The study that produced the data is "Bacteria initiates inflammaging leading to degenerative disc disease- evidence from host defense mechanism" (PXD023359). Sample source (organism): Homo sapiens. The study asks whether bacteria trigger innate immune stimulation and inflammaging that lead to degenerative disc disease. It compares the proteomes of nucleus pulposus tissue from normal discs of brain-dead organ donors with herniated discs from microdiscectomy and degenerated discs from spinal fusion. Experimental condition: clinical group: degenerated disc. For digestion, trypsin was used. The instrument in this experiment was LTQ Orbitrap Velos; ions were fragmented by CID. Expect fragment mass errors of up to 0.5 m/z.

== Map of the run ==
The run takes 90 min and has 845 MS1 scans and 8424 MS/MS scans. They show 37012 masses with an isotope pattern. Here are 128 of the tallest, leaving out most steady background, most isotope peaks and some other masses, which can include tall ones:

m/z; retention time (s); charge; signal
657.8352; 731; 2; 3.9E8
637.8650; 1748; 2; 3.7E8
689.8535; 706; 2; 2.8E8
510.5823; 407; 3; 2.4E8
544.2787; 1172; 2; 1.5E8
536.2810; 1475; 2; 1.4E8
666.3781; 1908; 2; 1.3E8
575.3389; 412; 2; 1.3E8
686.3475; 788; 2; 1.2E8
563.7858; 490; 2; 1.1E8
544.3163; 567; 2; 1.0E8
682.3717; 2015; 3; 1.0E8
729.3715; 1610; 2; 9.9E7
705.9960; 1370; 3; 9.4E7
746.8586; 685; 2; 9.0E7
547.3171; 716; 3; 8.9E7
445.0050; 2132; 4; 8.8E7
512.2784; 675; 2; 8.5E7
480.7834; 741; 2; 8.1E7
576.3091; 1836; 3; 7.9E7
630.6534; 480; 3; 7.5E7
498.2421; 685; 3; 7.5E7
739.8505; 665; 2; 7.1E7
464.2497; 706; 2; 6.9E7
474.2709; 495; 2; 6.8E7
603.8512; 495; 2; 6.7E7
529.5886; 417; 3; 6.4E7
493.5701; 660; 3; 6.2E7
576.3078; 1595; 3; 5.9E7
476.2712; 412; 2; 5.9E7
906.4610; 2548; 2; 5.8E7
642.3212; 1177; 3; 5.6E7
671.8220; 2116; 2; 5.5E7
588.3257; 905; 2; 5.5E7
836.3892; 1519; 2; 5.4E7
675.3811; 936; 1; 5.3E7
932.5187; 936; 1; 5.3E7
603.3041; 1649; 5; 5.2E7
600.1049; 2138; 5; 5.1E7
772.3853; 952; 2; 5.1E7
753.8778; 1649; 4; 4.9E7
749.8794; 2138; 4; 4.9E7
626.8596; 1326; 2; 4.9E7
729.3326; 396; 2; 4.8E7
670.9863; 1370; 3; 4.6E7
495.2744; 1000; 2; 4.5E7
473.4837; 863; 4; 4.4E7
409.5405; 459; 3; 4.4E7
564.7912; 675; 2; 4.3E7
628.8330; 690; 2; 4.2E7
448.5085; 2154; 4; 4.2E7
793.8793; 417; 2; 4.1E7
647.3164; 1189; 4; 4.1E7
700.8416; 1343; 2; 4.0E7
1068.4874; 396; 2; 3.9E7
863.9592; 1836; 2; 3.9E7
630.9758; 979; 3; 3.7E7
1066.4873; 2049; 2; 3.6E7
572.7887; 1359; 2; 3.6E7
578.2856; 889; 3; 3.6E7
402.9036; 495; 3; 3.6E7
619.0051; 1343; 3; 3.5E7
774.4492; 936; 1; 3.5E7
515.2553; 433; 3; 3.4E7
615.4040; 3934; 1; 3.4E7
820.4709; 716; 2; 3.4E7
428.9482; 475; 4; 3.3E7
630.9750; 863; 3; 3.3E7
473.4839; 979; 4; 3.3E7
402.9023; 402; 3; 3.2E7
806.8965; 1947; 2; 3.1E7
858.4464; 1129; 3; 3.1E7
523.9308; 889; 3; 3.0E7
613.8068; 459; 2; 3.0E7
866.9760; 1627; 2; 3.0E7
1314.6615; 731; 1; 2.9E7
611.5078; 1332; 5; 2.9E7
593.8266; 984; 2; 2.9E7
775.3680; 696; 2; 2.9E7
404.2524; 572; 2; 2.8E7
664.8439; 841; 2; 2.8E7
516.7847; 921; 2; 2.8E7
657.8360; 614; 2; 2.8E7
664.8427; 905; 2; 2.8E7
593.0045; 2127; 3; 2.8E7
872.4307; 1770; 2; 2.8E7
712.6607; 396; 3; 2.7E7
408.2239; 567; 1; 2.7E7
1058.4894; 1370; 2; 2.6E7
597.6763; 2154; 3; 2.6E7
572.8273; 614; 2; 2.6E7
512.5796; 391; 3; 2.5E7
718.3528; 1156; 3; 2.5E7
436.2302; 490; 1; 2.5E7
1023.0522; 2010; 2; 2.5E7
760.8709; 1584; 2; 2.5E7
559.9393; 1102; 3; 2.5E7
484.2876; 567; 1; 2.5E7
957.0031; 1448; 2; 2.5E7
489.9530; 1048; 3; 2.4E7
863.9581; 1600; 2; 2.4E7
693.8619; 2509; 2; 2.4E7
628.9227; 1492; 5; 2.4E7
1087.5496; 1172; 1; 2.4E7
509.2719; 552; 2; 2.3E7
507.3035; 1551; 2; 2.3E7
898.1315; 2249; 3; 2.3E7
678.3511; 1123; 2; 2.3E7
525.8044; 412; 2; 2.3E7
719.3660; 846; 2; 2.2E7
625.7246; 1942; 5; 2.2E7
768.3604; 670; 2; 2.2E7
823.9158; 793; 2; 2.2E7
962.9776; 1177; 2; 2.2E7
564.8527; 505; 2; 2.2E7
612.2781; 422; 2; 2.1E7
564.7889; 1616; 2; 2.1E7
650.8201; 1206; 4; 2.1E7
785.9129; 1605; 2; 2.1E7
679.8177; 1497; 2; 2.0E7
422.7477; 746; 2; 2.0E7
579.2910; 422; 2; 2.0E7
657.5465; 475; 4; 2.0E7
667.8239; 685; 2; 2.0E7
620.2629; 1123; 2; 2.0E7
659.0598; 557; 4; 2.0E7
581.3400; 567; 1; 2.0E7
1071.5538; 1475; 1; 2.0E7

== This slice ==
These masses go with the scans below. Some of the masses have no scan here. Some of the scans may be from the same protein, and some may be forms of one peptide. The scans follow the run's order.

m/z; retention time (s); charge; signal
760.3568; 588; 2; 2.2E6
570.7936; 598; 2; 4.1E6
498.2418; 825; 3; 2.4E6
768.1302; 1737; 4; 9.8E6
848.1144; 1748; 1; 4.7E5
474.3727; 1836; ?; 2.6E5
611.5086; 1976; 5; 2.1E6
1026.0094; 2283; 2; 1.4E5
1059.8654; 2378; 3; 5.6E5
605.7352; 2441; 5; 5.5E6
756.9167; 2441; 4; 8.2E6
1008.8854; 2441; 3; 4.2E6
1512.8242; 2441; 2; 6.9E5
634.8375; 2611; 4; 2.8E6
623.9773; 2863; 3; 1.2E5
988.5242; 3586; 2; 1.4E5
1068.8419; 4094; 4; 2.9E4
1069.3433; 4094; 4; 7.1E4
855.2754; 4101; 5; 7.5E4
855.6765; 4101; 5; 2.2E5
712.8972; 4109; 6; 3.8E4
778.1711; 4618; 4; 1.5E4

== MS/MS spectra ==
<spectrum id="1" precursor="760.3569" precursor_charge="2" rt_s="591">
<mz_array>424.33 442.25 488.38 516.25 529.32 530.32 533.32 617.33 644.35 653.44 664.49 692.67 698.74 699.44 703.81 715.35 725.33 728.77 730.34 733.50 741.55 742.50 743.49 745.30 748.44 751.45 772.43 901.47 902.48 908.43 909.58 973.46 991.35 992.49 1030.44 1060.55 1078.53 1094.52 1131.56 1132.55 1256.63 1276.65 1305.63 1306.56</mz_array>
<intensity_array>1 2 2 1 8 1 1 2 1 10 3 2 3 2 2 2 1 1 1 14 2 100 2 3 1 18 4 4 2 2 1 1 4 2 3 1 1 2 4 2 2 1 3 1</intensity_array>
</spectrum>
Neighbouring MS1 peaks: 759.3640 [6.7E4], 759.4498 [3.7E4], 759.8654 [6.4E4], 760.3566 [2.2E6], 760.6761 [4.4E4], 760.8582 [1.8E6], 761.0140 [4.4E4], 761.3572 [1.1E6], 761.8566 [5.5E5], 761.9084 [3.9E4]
Peaks accounted for: 442.25 y4 | 529.32 y5 +S | 715.35 y6 +W | 772.43 y7 +G | 901.47 y8 +E | 1030.44 y9 +E | 1131.56 y10 +T | 1305.63 y11 +C(+71.04) | 653.44 y11^2 | 703.81 y12^2 +T | 991.35 b8 | 751.45 precursor-18^2 | 530.32 y5 M+1 | 902.48 y8 M+1 | 992.49 b8 M+1 | 1132.55 y10 M+1 | 1306.56 y11 M+1
Top candidate: ITC(+71.04)TEEGWSPTPK 90%
Source protein: Complement factor H-related protein 1 (CFHR1, Q03591) (or a close relative)

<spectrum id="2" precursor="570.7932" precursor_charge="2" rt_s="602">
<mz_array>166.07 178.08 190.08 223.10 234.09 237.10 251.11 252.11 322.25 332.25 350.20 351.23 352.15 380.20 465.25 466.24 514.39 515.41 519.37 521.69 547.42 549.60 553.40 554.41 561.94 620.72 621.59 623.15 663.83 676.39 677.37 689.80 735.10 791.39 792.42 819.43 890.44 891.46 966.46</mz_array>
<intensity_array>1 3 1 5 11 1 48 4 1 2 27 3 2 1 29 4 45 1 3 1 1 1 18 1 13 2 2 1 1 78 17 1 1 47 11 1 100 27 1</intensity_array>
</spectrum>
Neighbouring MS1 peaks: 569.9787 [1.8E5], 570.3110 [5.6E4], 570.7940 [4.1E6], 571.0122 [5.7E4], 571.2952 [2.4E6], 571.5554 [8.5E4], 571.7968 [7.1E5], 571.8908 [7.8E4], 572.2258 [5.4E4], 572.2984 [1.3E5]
Peaks accounted for: 676.39 y5 | 791.39 y6 +D | 890.44 y7 +V | 514.39 y8^2 +H | 251.11 b2 +LH | 350.20 b3 +V | 465.25 b4 +D | 819.43 b7 +PE(+14.02)N | 966.46 b8 +F | 234.09 b2-17 | 332.25 b3-18 | 223.10 a2 | 561.94 precursor-18^2 | 351.23 b3 M+1 | 466.24 b4 M+1 | 677.37 y5 M+1 | 792.42 y6 M+1 | 891.46 y7 M+1
Top candidate: LHVDPE(+14.02)NFR 85%
Source protein: Hemoglobin subunit beta (HBB, P68871) (or a close relative)

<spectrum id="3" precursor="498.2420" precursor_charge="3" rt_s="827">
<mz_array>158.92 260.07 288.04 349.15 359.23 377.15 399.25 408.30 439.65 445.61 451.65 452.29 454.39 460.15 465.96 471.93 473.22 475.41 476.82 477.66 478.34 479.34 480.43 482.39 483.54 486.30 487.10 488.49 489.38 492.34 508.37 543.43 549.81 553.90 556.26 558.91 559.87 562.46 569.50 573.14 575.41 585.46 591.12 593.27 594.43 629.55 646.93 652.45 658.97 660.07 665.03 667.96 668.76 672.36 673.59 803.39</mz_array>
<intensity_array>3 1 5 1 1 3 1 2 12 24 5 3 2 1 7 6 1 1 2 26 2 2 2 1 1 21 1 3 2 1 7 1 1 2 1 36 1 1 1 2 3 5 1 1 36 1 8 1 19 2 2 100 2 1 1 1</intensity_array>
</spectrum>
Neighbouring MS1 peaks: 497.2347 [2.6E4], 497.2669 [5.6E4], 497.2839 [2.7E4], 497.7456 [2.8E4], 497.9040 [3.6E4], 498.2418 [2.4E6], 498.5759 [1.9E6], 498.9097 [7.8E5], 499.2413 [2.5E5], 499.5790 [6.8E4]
Peaks accounted for: 451.65 y7^2 | 508.37 y8^2 +L | 594.43 y10^2 +AT | 667.96 y11^2 +F | 445.61 y11^3 | 479.34 y12^3 +T | 158.92 b2 +GT | 377.15 b4 +FA | 658.97 y11-18^2 | 439.65 y11-18^3 | 288.04 b3-18 | 573.14 b6-18 | 558.91 y9^2 or y4
Top candidate: GTFATLSE(+14.02)LHC(+57.02)DK 45%; GTFATLSELHC(+57.02)D(+14.02)K 40%
Source protein: Hemoglobin subunit beta (HBB, P68871) (or a close relative)

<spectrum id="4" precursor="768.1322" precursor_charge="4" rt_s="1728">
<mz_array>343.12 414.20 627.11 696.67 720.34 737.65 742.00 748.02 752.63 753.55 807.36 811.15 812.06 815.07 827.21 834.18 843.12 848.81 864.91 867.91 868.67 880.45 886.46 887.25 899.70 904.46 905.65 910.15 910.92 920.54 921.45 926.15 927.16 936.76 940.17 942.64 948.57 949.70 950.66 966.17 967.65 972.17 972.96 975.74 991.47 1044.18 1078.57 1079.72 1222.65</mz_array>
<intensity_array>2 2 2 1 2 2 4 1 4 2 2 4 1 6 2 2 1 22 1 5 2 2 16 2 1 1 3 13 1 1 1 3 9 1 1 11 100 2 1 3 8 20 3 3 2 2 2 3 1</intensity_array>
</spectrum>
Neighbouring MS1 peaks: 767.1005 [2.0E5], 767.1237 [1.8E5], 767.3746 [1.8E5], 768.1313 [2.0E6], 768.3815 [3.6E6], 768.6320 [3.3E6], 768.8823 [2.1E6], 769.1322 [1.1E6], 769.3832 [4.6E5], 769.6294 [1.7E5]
Peaks accounted for: -
Top candidate: none found

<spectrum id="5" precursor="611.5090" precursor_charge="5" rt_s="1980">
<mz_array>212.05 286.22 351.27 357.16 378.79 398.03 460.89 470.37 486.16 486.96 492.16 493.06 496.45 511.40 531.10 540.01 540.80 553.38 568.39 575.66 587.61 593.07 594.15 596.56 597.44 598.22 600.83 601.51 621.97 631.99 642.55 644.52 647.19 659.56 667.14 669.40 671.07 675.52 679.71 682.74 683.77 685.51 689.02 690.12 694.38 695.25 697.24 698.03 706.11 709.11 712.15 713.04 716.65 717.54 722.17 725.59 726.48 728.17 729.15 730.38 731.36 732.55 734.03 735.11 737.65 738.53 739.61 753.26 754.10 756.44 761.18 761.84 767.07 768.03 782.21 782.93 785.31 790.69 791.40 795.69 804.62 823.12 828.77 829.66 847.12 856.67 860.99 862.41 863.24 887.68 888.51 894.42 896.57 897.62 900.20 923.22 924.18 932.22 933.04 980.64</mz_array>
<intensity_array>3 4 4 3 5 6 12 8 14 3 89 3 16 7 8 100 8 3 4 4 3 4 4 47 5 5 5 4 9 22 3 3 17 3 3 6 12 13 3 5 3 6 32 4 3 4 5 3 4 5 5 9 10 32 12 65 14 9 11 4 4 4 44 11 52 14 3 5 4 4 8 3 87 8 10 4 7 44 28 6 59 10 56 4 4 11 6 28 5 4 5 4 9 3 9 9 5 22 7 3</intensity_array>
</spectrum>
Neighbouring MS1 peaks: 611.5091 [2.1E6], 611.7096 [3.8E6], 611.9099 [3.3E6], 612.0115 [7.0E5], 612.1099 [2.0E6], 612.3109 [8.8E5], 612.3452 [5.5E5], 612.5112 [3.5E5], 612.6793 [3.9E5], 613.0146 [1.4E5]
Peaks accounted for: 492.16 y4 | 460.89 y8^2 | 496.45 y9^2 +A | 540.01 y10^2 +S | 596.56 y11^2 +L | 631.99 y12^2 +A | 689.02 y13^2 +N | 737.65 y14^2 +P | 734.03 y20^3 | 767.07 y21^3 +V | 828.77 y23^3 +NA | 862.41 y24^3 +T | 286.22 b3 +VAD | 357.16 b4 +A | 470.37 b5 +L | 756.44 b8 +TNA | 725.59 b14^2 | 896.57 b17^2 +MPN | 932.22 b18^2 +A | 790.69 y22^3 or b15^2 | 493.06 y4 M+1
Top candidate: VADALTNAVAH(+57.02)VDDMPNALSALSDLHAHK 40%; VADALTNAVAHVDD(+57.02)MPNALSALSDLHAHK 15%; VADALTNAVAHVDDM(+57.02)PNALSALSDLHAHK 10%; VADALTNAVAHVD(+57.02)DMPNALSALSDLHAHK 10%
Source protein: Hemoglobin subunit alpha (HBA1, P69905) (or a close relative), if the peptide is right

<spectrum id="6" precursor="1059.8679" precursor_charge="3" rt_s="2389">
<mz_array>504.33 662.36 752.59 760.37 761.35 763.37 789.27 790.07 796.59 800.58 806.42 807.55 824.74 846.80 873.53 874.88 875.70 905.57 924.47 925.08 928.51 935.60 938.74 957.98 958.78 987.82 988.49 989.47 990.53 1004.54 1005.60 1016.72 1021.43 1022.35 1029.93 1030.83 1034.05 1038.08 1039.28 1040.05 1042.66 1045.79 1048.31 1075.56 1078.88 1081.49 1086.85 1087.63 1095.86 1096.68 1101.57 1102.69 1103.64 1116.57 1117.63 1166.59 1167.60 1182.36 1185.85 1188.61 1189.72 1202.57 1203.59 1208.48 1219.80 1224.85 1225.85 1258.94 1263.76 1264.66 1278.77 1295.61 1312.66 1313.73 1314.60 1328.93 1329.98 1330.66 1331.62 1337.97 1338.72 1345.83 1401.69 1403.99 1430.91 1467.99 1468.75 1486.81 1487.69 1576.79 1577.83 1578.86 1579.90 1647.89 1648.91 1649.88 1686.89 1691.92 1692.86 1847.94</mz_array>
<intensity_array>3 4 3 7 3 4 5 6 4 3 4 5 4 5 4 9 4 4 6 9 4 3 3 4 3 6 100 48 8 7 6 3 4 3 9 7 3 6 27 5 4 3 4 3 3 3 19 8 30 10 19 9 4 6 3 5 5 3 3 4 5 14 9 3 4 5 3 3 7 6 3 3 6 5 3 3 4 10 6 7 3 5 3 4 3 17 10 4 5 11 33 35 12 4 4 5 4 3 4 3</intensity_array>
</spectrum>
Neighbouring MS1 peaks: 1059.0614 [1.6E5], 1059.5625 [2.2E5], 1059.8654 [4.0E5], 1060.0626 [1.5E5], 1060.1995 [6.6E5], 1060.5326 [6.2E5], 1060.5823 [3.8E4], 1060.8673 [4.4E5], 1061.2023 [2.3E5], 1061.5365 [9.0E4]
Peaks accounted for: -
Top candidate: no reliable match

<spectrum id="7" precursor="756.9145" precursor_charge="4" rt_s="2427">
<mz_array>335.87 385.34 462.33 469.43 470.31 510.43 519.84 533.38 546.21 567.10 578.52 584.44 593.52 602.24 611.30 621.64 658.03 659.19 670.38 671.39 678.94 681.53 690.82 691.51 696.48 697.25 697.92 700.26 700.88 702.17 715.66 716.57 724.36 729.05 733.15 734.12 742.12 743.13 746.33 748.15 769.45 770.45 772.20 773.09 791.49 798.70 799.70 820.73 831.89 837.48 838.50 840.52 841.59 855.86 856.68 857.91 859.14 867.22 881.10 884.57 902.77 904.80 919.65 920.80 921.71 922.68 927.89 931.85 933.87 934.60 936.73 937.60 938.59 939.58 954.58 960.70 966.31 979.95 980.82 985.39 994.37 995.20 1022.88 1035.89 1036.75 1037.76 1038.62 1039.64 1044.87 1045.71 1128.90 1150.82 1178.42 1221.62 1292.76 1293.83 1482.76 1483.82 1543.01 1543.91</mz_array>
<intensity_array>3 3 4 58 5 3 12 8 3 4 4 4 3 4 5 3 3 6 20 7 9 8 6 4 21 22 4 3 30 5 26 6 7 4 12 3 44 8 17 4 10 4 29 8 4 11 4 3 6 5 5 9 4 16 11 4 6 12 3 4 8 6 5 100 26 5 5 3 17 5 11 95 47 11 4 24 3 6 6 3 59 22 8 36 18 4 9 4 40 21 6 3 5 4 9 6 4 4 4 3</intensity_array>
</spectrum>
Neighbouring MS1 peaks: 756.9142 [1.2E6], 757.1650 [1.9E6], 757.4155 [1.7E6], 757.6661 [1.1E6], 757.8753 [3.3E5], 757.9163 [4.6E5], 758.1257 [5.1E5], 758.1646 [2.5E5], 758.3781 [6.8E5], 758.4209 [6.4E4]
Peaks accounted for: 462.33 y4 | 533.38 y5 +A | 670.38 y6 +H | 769.45 y7 +V | 840.52 y8 +A | 937.60 y9 +P | 1038.62 y10 +T | 1482.76 y14 | 742.12 y14^2 | 798.70 y15^2 +L | 867.22 y16^2 +H | 697.25 y20^3 | 933.87 y26^3 | 611.30 b5 | 724.36 b6 +L | 837.48 b7 +L | 936.73 b8 +V | 1221.62 b11 +TLA | 1292.76 b12 +A | 715.66 b13^2 +H | 1543.01 b14 +L | 772.20 b14^2 | 855.86 b16^2 +PA | 920.80 b17^2 +E | 733.15 y14-18^2 | 696.48 a6 | 994.37 b18^2 or y19^2 | 1035.89 b19-18^2 or y20-18^2 | 1044.87 b19^2 or y20^2 | 671.39 y6 M+1 | 770.45 y7 M+1 | 841.59 y8 M+1 | 938.59 y9 M+1 | 1039.64 y10 M+1 | 1293.83 b12 M+1 | 1483.82 y14 M+1 | 1543.91 b14 M+1
Top candidate: LLSHC(+57.02)LLVTLAAHLPAEFTPAVHASLDK 99%
Source protein: Hemoglobin subunit alpha (HBA1, P69905) (or a close relative)

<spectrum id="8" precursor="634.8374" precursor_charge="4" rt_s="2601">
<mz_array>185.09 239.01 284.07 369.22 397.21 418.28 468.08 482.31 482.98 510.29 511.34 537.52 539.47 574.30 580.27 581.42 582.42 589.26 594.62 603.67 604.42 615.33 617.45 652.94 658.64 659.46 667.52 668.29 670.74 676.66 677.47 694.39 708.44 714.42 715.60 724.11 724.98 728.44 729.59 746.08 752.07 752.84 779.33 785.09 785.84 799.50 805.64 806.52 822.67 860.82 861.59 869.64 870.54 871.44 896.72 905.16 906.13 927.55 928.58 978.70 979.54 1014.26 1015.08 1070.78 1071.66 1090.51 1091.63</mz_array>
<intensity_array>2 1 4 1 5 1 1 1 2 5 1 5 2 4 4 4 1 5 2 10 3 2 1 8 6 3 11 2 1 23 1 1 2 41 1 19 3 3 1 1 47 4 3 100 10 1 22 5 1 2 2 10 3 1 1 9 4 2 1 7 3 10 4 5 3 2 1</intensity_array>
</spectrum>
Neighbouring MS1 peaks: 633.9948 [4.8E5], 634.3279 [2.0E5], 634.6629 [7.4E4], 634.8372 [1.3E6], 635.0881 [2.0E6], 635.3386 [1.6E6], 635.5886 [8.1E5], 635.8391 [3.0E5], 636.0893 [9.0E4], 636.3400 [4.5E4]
Peaks accounted for: 676.66 y11^2 | 667.52 y11-18^2 | 580.27 b6-18 | 724.11 y12-18^2 or y20^3
Top candidate: THKSGSSSVLSLLHRYGDQHGLR with an M+1 precursor 25%; EPGSQPAGPASLRAE(+14.02)YLPPSVASIK 5%

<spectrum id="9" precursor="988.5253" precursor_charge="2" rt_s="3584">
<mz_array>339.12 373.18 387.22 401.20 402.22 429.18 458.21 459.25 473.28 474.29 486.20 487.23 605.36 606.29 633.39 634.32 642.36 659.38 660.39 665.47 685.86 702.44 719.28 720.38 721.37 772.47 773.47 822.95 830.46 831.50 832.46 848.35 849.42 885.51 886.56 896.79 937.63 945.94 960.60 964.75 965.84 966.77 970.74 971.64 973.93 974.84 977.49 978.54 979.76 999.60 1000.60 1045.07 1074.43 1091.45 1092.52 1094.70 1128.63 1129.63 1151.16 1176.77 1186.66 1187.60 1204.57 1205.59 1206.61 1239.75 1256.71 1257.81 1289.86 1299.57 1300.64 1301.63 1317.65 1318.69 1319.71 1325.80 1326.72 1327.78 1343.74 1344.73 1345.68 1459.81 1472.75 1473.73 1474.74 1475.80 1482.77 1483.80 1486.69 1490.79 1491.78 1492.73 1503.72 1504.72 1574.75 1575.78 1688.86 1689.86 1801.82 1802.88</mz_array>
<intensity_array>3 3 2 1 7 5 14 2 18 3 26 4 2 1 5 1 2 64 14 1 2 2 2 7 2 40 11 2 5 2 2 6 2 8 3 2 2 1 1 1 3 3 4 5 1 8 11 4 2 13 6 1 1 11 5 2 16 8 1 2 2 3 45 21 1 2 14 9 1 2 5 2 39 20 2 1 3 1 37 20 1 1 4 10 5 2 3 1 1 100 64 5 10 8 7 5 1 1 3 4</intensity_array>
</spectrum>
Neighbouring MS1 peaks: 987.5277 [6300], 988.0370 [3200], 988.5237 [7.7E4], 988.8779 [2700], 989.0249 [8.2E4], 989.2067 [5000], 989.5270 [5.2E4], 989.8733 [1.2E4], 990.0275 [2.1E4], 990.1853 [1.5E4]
Peaks accounted for: 659.38 y6 | 772.47 y7 +L | 885.51 y8 +L | 1318.69 y12 | 387.22 b3 +RVM | 1091.45 b10 | 1204.57 b11 +L | 1317.65 b12 +L | 642.36 y6-17 | 473.28 b9-18^2 | 1187.60 b11-17 | 1299.57 b12-18 | 660.39 y6 M+1 | 773.47 y7 M+1 | 886.56 y8 M+1 | 1092.52 b10 M+1 | 1205.59 b11 M+1 | 1319.71 y12 M+1
Top candidate: RVMSSPSAM(+15.99)KLLPNMAVK 80%

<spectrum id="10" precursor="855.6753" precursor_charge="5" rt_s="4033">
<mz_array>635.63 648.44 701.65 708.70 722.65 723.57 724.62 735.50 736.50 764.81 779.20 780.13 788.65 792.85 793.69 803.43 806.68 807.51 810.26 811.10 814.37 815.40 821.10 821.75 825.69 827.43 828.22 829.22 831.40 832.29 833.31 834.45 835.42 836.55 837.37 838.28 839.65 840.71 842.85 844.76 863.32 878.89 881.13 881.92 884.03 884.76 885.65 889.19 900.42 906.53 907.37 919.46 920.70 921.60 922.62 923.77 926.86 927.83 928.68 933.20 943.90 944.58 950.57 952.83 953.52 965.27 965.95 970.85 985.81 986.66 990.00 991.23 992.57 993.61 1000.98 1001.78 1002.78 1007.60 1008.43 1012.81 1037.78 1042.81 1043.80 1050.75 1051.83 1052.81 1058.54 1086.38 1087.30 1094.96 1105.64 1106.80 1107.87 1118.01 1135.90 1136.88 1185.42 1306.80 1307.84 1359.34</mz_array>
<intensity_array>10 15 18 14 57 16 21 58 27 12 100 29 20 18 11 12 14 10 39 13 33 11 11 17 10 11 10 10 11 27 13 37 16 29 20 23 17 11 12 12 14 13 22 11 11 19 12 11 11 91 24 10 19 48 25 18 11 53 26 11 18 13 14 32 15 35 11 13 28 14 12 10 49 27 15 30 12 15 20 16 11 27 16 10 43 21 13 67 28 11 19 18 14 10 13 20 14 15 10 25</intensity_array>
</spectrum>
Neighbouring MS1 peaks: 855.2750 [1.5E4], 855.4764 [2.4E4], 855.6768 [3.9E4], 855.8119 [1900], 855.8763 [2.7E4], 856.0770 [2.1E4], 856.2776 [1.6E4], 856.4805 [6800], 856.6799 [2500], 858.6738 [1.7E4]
Peaks accounted for: -
Top candidate: not identified

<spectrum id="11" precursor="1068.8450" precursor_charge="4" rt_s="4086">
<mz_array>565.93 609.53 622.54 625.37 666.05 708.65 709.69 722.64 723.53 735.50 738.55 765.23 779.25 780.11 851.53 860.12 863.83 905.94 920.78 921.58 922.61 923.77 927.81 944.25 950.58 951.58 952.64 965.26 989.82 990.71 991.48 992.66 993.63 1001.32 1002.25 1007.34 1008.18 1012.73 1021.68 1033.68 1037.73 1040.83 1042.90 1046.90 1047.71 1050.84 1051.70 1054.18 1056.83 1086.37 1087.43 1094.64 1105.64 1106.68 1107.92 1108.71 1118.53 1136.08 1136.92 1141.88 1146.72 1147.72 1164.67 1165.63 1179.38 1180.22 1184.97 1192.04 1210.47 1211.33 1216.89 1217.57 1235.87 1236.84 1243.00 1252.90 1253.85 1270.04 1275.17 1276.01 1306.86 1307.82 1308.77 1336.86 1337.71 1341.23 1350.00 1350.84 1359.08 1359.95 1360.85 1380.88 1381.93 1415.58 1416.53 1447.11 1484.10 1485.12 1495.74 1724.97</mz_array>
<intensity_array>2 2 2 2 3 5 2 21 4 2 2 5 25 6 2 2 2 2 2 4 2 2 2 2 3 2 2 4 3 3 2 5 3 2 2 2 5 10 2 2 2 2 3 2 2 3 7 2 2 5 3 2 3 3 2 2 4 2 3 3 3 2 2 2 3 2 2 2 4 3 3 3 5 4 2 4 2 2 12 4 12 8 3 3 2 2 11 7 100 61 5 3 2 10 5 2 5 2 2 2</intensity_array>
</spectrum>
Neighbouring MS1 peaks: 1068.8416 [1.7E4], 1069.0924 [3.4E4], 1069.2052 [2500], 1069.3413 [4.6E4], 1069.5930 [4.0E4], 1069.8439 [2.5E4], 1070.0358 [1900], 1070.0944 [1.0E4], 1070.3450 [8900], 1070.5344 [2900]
Peaks accounted for: 921.58 y9 | 992.66 y10 +A | 1105.64 y11 +L | 1252.90 y12 +F | 1380.88 y13 +K | 1086.37 y21^2 | 1210.47 y23^2 +FT | 1359.08 y26^2 +PAE | 1415.58 y27^2 +L | 1484.10 y28^2 +H | 625.37 b5 | 851.53 b7 +LL | 950.58 b8 +V | 1164.67 b10 +TL | 1306.86 b12 +AA | 722.64 b13^2 +H | 779.25 b14^2 +L | 1146.72 b10-18 | 1275.17 y24^2 or y36^3 | 922.61 y9 M+1 | 951.58 b8 M+1 | 993.63 y10 M+1 | 1147.72 b10-18 M+1 | 1165.63 b10 M+1 | 1307.82 b12 M+1 | 1381.93 y13 M+1
Top candidate: LLSHC(+71.04)LLVTLAAHLPAEFTPAVHASLDKFLASVSTVLTSK 70%
Source protein: Hemoglobin subunit alpha (HBA1, P69905) (or a close relative), if the peptide is right

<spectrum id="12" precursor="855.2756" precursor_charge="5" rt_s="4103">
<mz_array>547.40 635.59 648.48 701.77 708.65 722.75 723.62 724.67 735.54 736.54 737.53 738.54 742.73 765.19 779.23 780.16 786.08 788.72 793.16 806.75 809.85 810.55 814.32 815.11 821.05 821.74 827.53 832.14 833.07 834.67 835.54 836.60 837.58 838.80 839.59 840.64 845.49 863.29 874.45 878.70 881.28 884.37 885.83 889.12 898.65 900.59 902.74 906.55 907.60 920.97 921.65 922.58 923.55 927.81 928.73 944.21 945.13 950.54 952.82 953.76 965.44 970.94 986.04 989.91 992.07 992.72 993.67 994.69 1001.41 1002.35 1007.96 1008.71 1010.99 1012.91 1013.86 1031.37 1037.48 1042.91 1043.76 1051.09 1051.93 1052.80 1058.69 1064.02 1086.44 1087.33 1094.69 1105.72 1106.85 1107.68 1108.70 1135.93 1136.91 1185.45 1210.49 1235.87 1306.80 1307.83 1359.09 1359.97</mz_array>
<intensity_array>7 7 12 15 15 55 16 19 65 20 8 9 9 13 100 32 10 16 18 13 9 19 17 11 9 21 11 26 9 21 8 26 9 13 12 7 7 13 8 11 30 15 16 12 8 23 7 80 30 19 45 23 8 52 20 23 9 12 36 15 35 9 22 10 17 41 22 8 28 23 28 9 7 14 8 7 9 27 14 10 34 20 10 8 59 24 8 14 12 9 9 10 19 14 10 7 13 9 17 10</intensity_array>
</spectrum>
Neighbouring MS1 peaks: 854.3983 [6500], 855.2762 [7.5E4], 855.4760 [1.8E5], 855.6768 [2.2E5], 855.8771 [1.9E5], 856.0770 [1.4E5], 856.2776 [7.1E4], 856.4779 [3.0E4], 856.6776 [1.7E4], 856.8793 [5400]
Peaks accounted for: 547.40 y5 | 648.48 y6 +T | 735.54 y7 +S | 834.67 y8 +V | 921.65 y9 +S | 992.72 y10 +A | 1105.72 y11 +L | 952.82 y18^2 | 1086.44 y21^2 +PAV | 1136.91 y22^2 +T | 1210.49 y23^2 +F | 1359.09 y26^2 +PAE | 906.55 y26^3 | 738.54 b6 | 950.54 b8 +LV | 1235.87 b11 +TLA | 1306.80 b12 +A | 722.75 b13^2 +H | 779.23 b14^2 +L | 863.29 b16^2 +PA | 927.81 b17^2 +E | 1001.41 b18^2 +F | 1135.93 b21^2 +TPA | 1185.45 b22^2 +V | 1051.93 b19^2 or b9 | 736.54 y7 M+1 | 835.54 y8 M+1 | 922.58 y9 M+1 | 993.67 y10 M+1 | 1106.85 y11 M+1 | 1307.83 b12 M+1
Top candidate: LLSHC(+71.04)LLVTLAAHLPAEFTPAVHASLDKFLASVSTVLTSK 65%
Source protein: Hemoglobin subunit alpha (HBA1, P69905) (or a close relative), if the peptide is right

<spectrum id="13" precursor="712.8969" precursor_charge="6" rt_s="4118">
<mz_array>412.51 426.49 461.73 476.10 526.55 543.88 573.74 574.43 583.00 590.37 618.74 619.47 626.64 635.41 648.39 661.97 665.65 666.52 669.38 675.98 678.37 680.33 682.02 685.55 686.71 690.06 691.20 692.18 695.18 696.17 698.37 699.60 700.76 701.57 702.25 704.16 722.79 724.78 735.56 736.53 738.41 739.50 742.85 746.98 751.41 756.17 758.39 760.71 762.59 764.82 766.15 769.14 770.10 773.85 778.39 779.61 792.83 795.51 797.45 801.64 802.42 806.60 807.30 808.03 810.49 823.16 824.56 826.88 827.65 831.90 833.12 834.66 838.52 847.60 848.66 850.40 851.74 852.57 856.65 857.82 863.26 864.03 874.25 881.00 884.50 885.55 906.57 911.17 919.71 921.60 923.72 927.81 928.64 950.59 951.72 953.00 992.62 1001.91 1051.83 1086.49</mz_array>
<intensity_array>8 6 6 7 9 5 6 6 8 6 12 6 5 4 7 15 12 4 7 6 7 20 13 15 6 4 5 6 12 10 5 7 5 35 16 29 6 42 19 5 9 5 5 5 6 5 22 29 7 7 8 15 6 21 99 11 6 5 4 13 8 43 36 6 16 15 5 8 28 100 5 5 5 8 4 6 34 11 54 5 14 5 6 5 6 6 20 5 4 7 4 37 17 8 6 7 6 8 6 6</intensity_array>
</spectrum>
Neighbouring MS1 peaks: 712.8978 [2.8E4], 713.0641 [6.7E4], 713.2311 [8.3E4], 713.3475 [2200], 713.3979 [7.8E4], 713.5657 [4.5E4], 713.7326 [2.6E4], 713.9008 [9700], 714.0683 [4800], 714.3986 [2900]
Peaks accounted for: 648.39 y6 | 735.56 y7 +S | 921.60 y9 +SV | 992.62 y10 +A | 724.78 y21^3 | 758.39 y22^3 +T | 807.30 y23^3 +F | 738.41 b6 | 950.59 b8 +LV | 526.55 b9^2 +T | 827.65 b15^2 | 863.26 b16^2 +A | 927.81 b17^2 +E | 736.53 y7 M+1 | 739.50 b6 M+1
Top candidate: LLSHC(+71.04)LLVTLAAHLPAEFTPAVHASLDKFLASVSTVLTSK 65%
Source protein: Hemoglobin subunit alpha (HBA1, P69905) (or a close relative), if the peptide is right

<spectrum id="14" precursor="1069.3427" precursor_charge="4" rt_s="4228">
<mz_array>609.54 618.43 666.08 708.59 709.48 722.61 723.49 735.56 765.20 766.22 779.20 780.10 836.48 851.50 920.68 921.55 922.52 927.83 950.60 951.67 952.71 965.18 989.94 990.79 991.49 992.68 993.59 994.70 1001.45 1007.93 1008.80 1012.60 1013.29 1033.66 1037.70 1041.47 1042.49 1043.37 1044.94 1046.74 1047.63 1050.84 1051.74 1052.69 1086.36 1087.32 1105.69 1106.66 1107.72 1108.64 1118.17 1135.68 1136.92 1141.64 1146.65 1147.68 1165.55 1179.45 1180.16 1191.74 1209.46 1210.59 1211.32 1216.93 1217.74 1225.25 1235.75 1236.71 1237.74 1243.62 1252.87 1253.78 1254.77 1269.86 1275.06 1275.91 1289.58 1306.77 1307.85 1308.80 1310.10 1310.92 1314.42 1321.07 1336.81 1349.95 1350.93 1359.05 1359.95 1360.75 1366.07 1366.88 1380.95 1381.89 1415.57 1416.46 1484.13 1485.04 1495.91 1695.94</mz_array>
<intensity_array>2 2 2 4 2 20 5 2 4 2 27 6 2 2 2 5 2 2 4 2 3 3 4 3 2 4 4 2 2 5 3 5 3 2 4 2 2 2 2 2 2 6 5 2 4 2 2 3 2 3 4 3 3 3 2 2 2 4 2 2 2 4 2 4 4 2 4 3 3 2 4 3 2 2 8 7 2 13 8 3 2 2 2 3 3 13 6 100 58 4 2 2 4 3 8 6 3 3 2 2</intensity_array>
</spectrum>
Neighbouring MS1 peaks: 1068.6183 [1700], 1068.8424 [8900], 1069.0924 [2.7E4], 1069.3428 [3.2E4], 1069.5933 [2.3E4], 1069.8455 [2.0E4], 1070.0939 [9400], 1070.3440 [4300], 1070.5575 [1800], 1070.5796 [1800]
Peaks accounted for: 735.56 y7 | 921.55 y9 +SV | 992.68 y10 +A | 1105.69 y11 +L | 1380.95 y13 +KF | 1495.91 y14 +D | 1037.70 y20^2 | 1275.06 y24^2 | 1359.05 y26^2 +PA | 1415.57 y27^2 +L | 1237.74 b11 | 1349.95 y26-18^2 | 922.52 y9 M+1 | 1381.89 y13 M+1
Top candidate: LLSH(+15.99)C(+57.02)LLVTLAAHLPAEFTPAVHASLDKFLASVSTVLTSK 75%
Source protein: Hemoglobin subunit alpha (HBA1, P69905) (or a close relative), if the peptide is right

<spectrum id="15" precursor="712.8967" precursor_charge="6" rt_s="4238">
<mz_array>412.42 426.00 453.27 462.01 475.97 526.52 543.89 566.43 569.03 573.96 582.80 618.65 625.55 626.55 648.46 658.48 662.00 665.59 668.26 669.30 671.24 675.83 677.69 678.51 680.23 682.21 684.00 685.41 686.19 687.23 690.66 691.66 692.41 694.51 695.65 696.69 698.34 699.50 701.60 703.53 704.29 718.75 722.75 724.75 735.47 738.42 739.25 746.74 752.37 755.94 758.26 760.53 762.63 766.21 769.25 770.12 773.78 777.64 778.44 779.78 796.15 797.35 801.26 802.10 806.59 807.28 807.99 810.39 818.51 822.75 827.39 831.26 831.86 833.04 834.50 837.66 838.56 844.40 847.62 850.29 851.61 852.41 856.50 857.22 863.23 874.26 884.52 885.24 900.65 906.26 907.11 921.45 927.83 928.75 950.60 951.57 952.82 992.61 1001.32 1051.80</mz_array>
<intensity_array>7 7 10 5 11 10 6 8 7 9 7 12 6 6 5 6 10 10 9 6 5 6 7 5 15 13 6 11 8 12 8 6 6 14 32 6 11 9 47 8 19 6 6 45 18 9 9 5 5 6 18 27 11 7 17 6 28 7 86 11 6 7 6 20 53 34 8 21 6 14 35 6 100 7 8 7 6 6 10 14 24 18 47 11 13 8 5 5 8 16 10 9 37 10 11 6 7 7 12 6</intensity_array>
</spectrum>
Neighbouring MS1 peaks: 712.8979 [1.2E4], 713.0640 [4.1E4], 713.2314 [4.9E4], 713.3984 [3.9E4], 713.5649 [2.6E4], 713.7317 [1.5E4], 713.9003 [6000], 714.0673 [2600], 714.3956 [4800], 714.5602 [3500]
Peaks accounted for: 648.46 y6 | 735.47 y7 +S | 834.50 y8 +V | 921.45 y9 +S | 992.61 y10 +A | 724.75 y21^3 | 807.28 y23^3 +FT | 738.42 b6 | 851.61 b7 +L | 950.60 b8 +V | 475.97 b8^2 | 526.52 b9^2 +T | 827.39 b15^2 | 863.23 b16^2 +A | 927.83 b17^2 +E | 1001.32 b18^2 +F | 951.57 b8 M+1
Top candidate: LLSHC(+71.04)LLVTLAAHLPAEFTPAVHASLDKFLASVSTVLTSK 65%
Source protein: Hemoglobin subunit alpha (HBA1, P69905) (or a close relative), if the peptide is right

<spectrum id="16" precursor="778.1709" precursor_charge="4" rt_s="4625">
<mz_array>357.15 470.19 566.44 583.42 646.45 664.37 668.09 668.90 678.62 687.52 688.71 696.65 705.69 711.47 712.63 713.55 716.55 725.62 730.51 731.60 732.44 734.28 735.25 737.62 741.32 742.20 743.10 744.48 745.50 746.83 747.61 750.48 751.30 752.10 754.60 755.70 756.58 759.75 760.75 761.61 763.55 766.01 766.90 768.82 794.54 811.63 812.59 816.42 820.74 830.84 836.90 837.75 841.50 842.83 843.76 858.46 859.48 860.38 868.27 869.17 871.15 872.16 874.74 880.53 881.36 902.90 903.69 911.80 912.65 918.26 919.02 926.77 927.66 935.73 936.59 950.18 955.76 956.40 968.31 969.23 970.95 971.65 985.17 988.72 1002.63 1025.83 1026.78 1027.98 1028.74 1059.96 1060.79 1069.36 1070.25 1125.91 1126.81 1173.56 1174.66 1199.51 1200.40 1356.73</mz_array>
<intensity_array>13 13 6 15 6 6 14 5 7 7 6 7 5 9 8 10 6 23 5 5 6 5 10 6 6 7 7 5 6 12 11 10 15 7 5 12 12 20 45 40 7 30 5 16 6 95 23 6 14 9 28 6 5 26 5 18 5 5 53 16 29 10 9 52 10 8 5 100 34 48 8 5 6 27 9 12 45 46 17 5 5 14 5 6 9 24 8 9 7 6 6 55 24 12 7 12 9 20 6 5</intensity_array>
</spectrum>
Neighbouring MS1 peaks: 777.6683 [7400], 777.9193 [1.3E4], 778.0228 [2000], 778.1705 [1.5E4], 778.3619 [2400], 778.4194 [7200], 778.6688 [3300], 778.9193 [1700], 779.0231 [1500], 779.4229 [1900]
Peaks accounted for: 668.09 y11^2 | 725.62 y12^2 +D | 760.75 y13^2 +A | 811.63 y14^2 +T | 868.27 y15^2 +L | 911.80 y16^2 +S | 968.31 y17^2 +L | 1025.83 y18^2 +D | 1069.36 y19^2 +S | 1125.91 y20^2 +L | 1199.51 y21^2 +F | 842.83 y22^3 +Q | 880.53 y23^3 +I | 918.26 y24^3 +L | 357.15 b3 +NEL | 470.19 b4 +L | 583.42 b5 +I | 711.47 b6 +Q | 858.46 b7 +F | 971.65 b8 +L | 1173.56 b10 +SD | 841.50 b7-17 | 1356.73 b12-17 | 955.76 y25^3 or b25^3 | 859.48 b7 M+1 | 1174.66 b10 M+1
Top candidate: NELLIQFLSDLSLTADGFIGHYIFRPK with an M+2 precursor 99%
Source protein: Procollagen C-endopeptidase enhancer 2 (PCOLCE2, Q9UKZ9)

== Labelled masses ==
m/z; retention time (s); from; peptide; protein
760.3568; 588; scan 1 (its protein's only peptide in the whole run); ITC(+71.04)TEEGWSPTPK; CFHR1 (or a close relative) (rests on one peptide)
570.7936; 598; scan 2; LHVDPE(+14.02)NFR; HBB (or a close relative)
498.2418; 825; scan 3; GTFATLSE(+14.02)LHC(+57.02)DK (site uncertain); HBB (or a close relative)
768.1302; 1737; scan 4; unlabelled; -
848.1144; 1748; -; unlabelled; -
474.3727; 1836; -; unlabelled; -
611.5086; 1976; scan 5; VADALTNAVAH(+57.02)VDDMPNALSALSDLHAHK (only a guess); HBA1 (or a close relative), if the peptide is right
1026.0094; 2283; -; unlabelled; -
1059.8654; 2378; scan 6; unlabelled; -
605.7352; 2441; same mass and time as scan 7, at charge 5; LLSHC(+57.02)LLVTLAAHLPAEFTPAVHASLDK; HBA1 (or a close relative)
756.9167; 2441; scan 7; LLSHC(+57.02)LLVTLAAHLPAEFTPAVHASLDK; HBA1 (or a close relative)
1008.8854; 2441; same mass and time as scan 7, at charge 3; LLSHC(+57.02)LLVTLAAHLPAEFTPAVHASLDK; HBA1 (or a close relative)
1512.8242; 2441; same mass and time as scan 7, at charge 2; LLSHC(+57.02)LLVTLAAHLPAEFTPAVHASLDK; HBA1 (or a close relative)
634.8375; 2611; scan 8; THKSGSSSVLSLLHRYGDQHGLR with an M+1 precursor (only a guess); -
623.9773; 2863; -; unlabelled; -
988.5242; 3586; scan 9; RVMSSPSAM(+15.99)KLLPNMAVK (uncertain); -
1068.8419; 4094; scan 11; LLSHC(+71.04)LLVTLAAHLPAEFTPAVHASLDKFLASVSTVLTSK (uncertain); HBA1 (or a close relative), if the peptide is right
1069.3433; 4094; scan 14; LLSH(+15.99)C(+57.02)LLVTLAAHLPAEFTPAVHASLDKFLASVSTVLTSK (uncertain); HBA1 (or a close relative), if the peptide is right
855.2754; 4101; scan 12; LLSHC(+71.04)LLVTLAAHLPAEFTPAVHASLDKFLASVSTVLTSK (uncertain); HBA1 (or a close relative), if the peptide is right
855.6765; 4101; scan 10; unlabelled; -
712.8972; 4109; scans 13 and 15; LLSHC(+71.04)LLVTLAAHLPAEFTPAVHASLDKFLASVSTVLTSK (uncertain); HBA1 (or a close relative), if the peptide is right
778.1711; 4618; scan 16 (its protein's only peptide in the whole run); NELLIQFLSDLSLTADGFIGHYIFRPK with an M+2 precursor; PCOLCE2 (rests on one peptide)

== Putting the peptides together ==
- Scans 2 and 3: 2 peptides of Hemoglobin subunit beta (HBB, P68871). These scans cover residues 84-105 of its 147 residues. 1 of the peptides could also come from a close relative.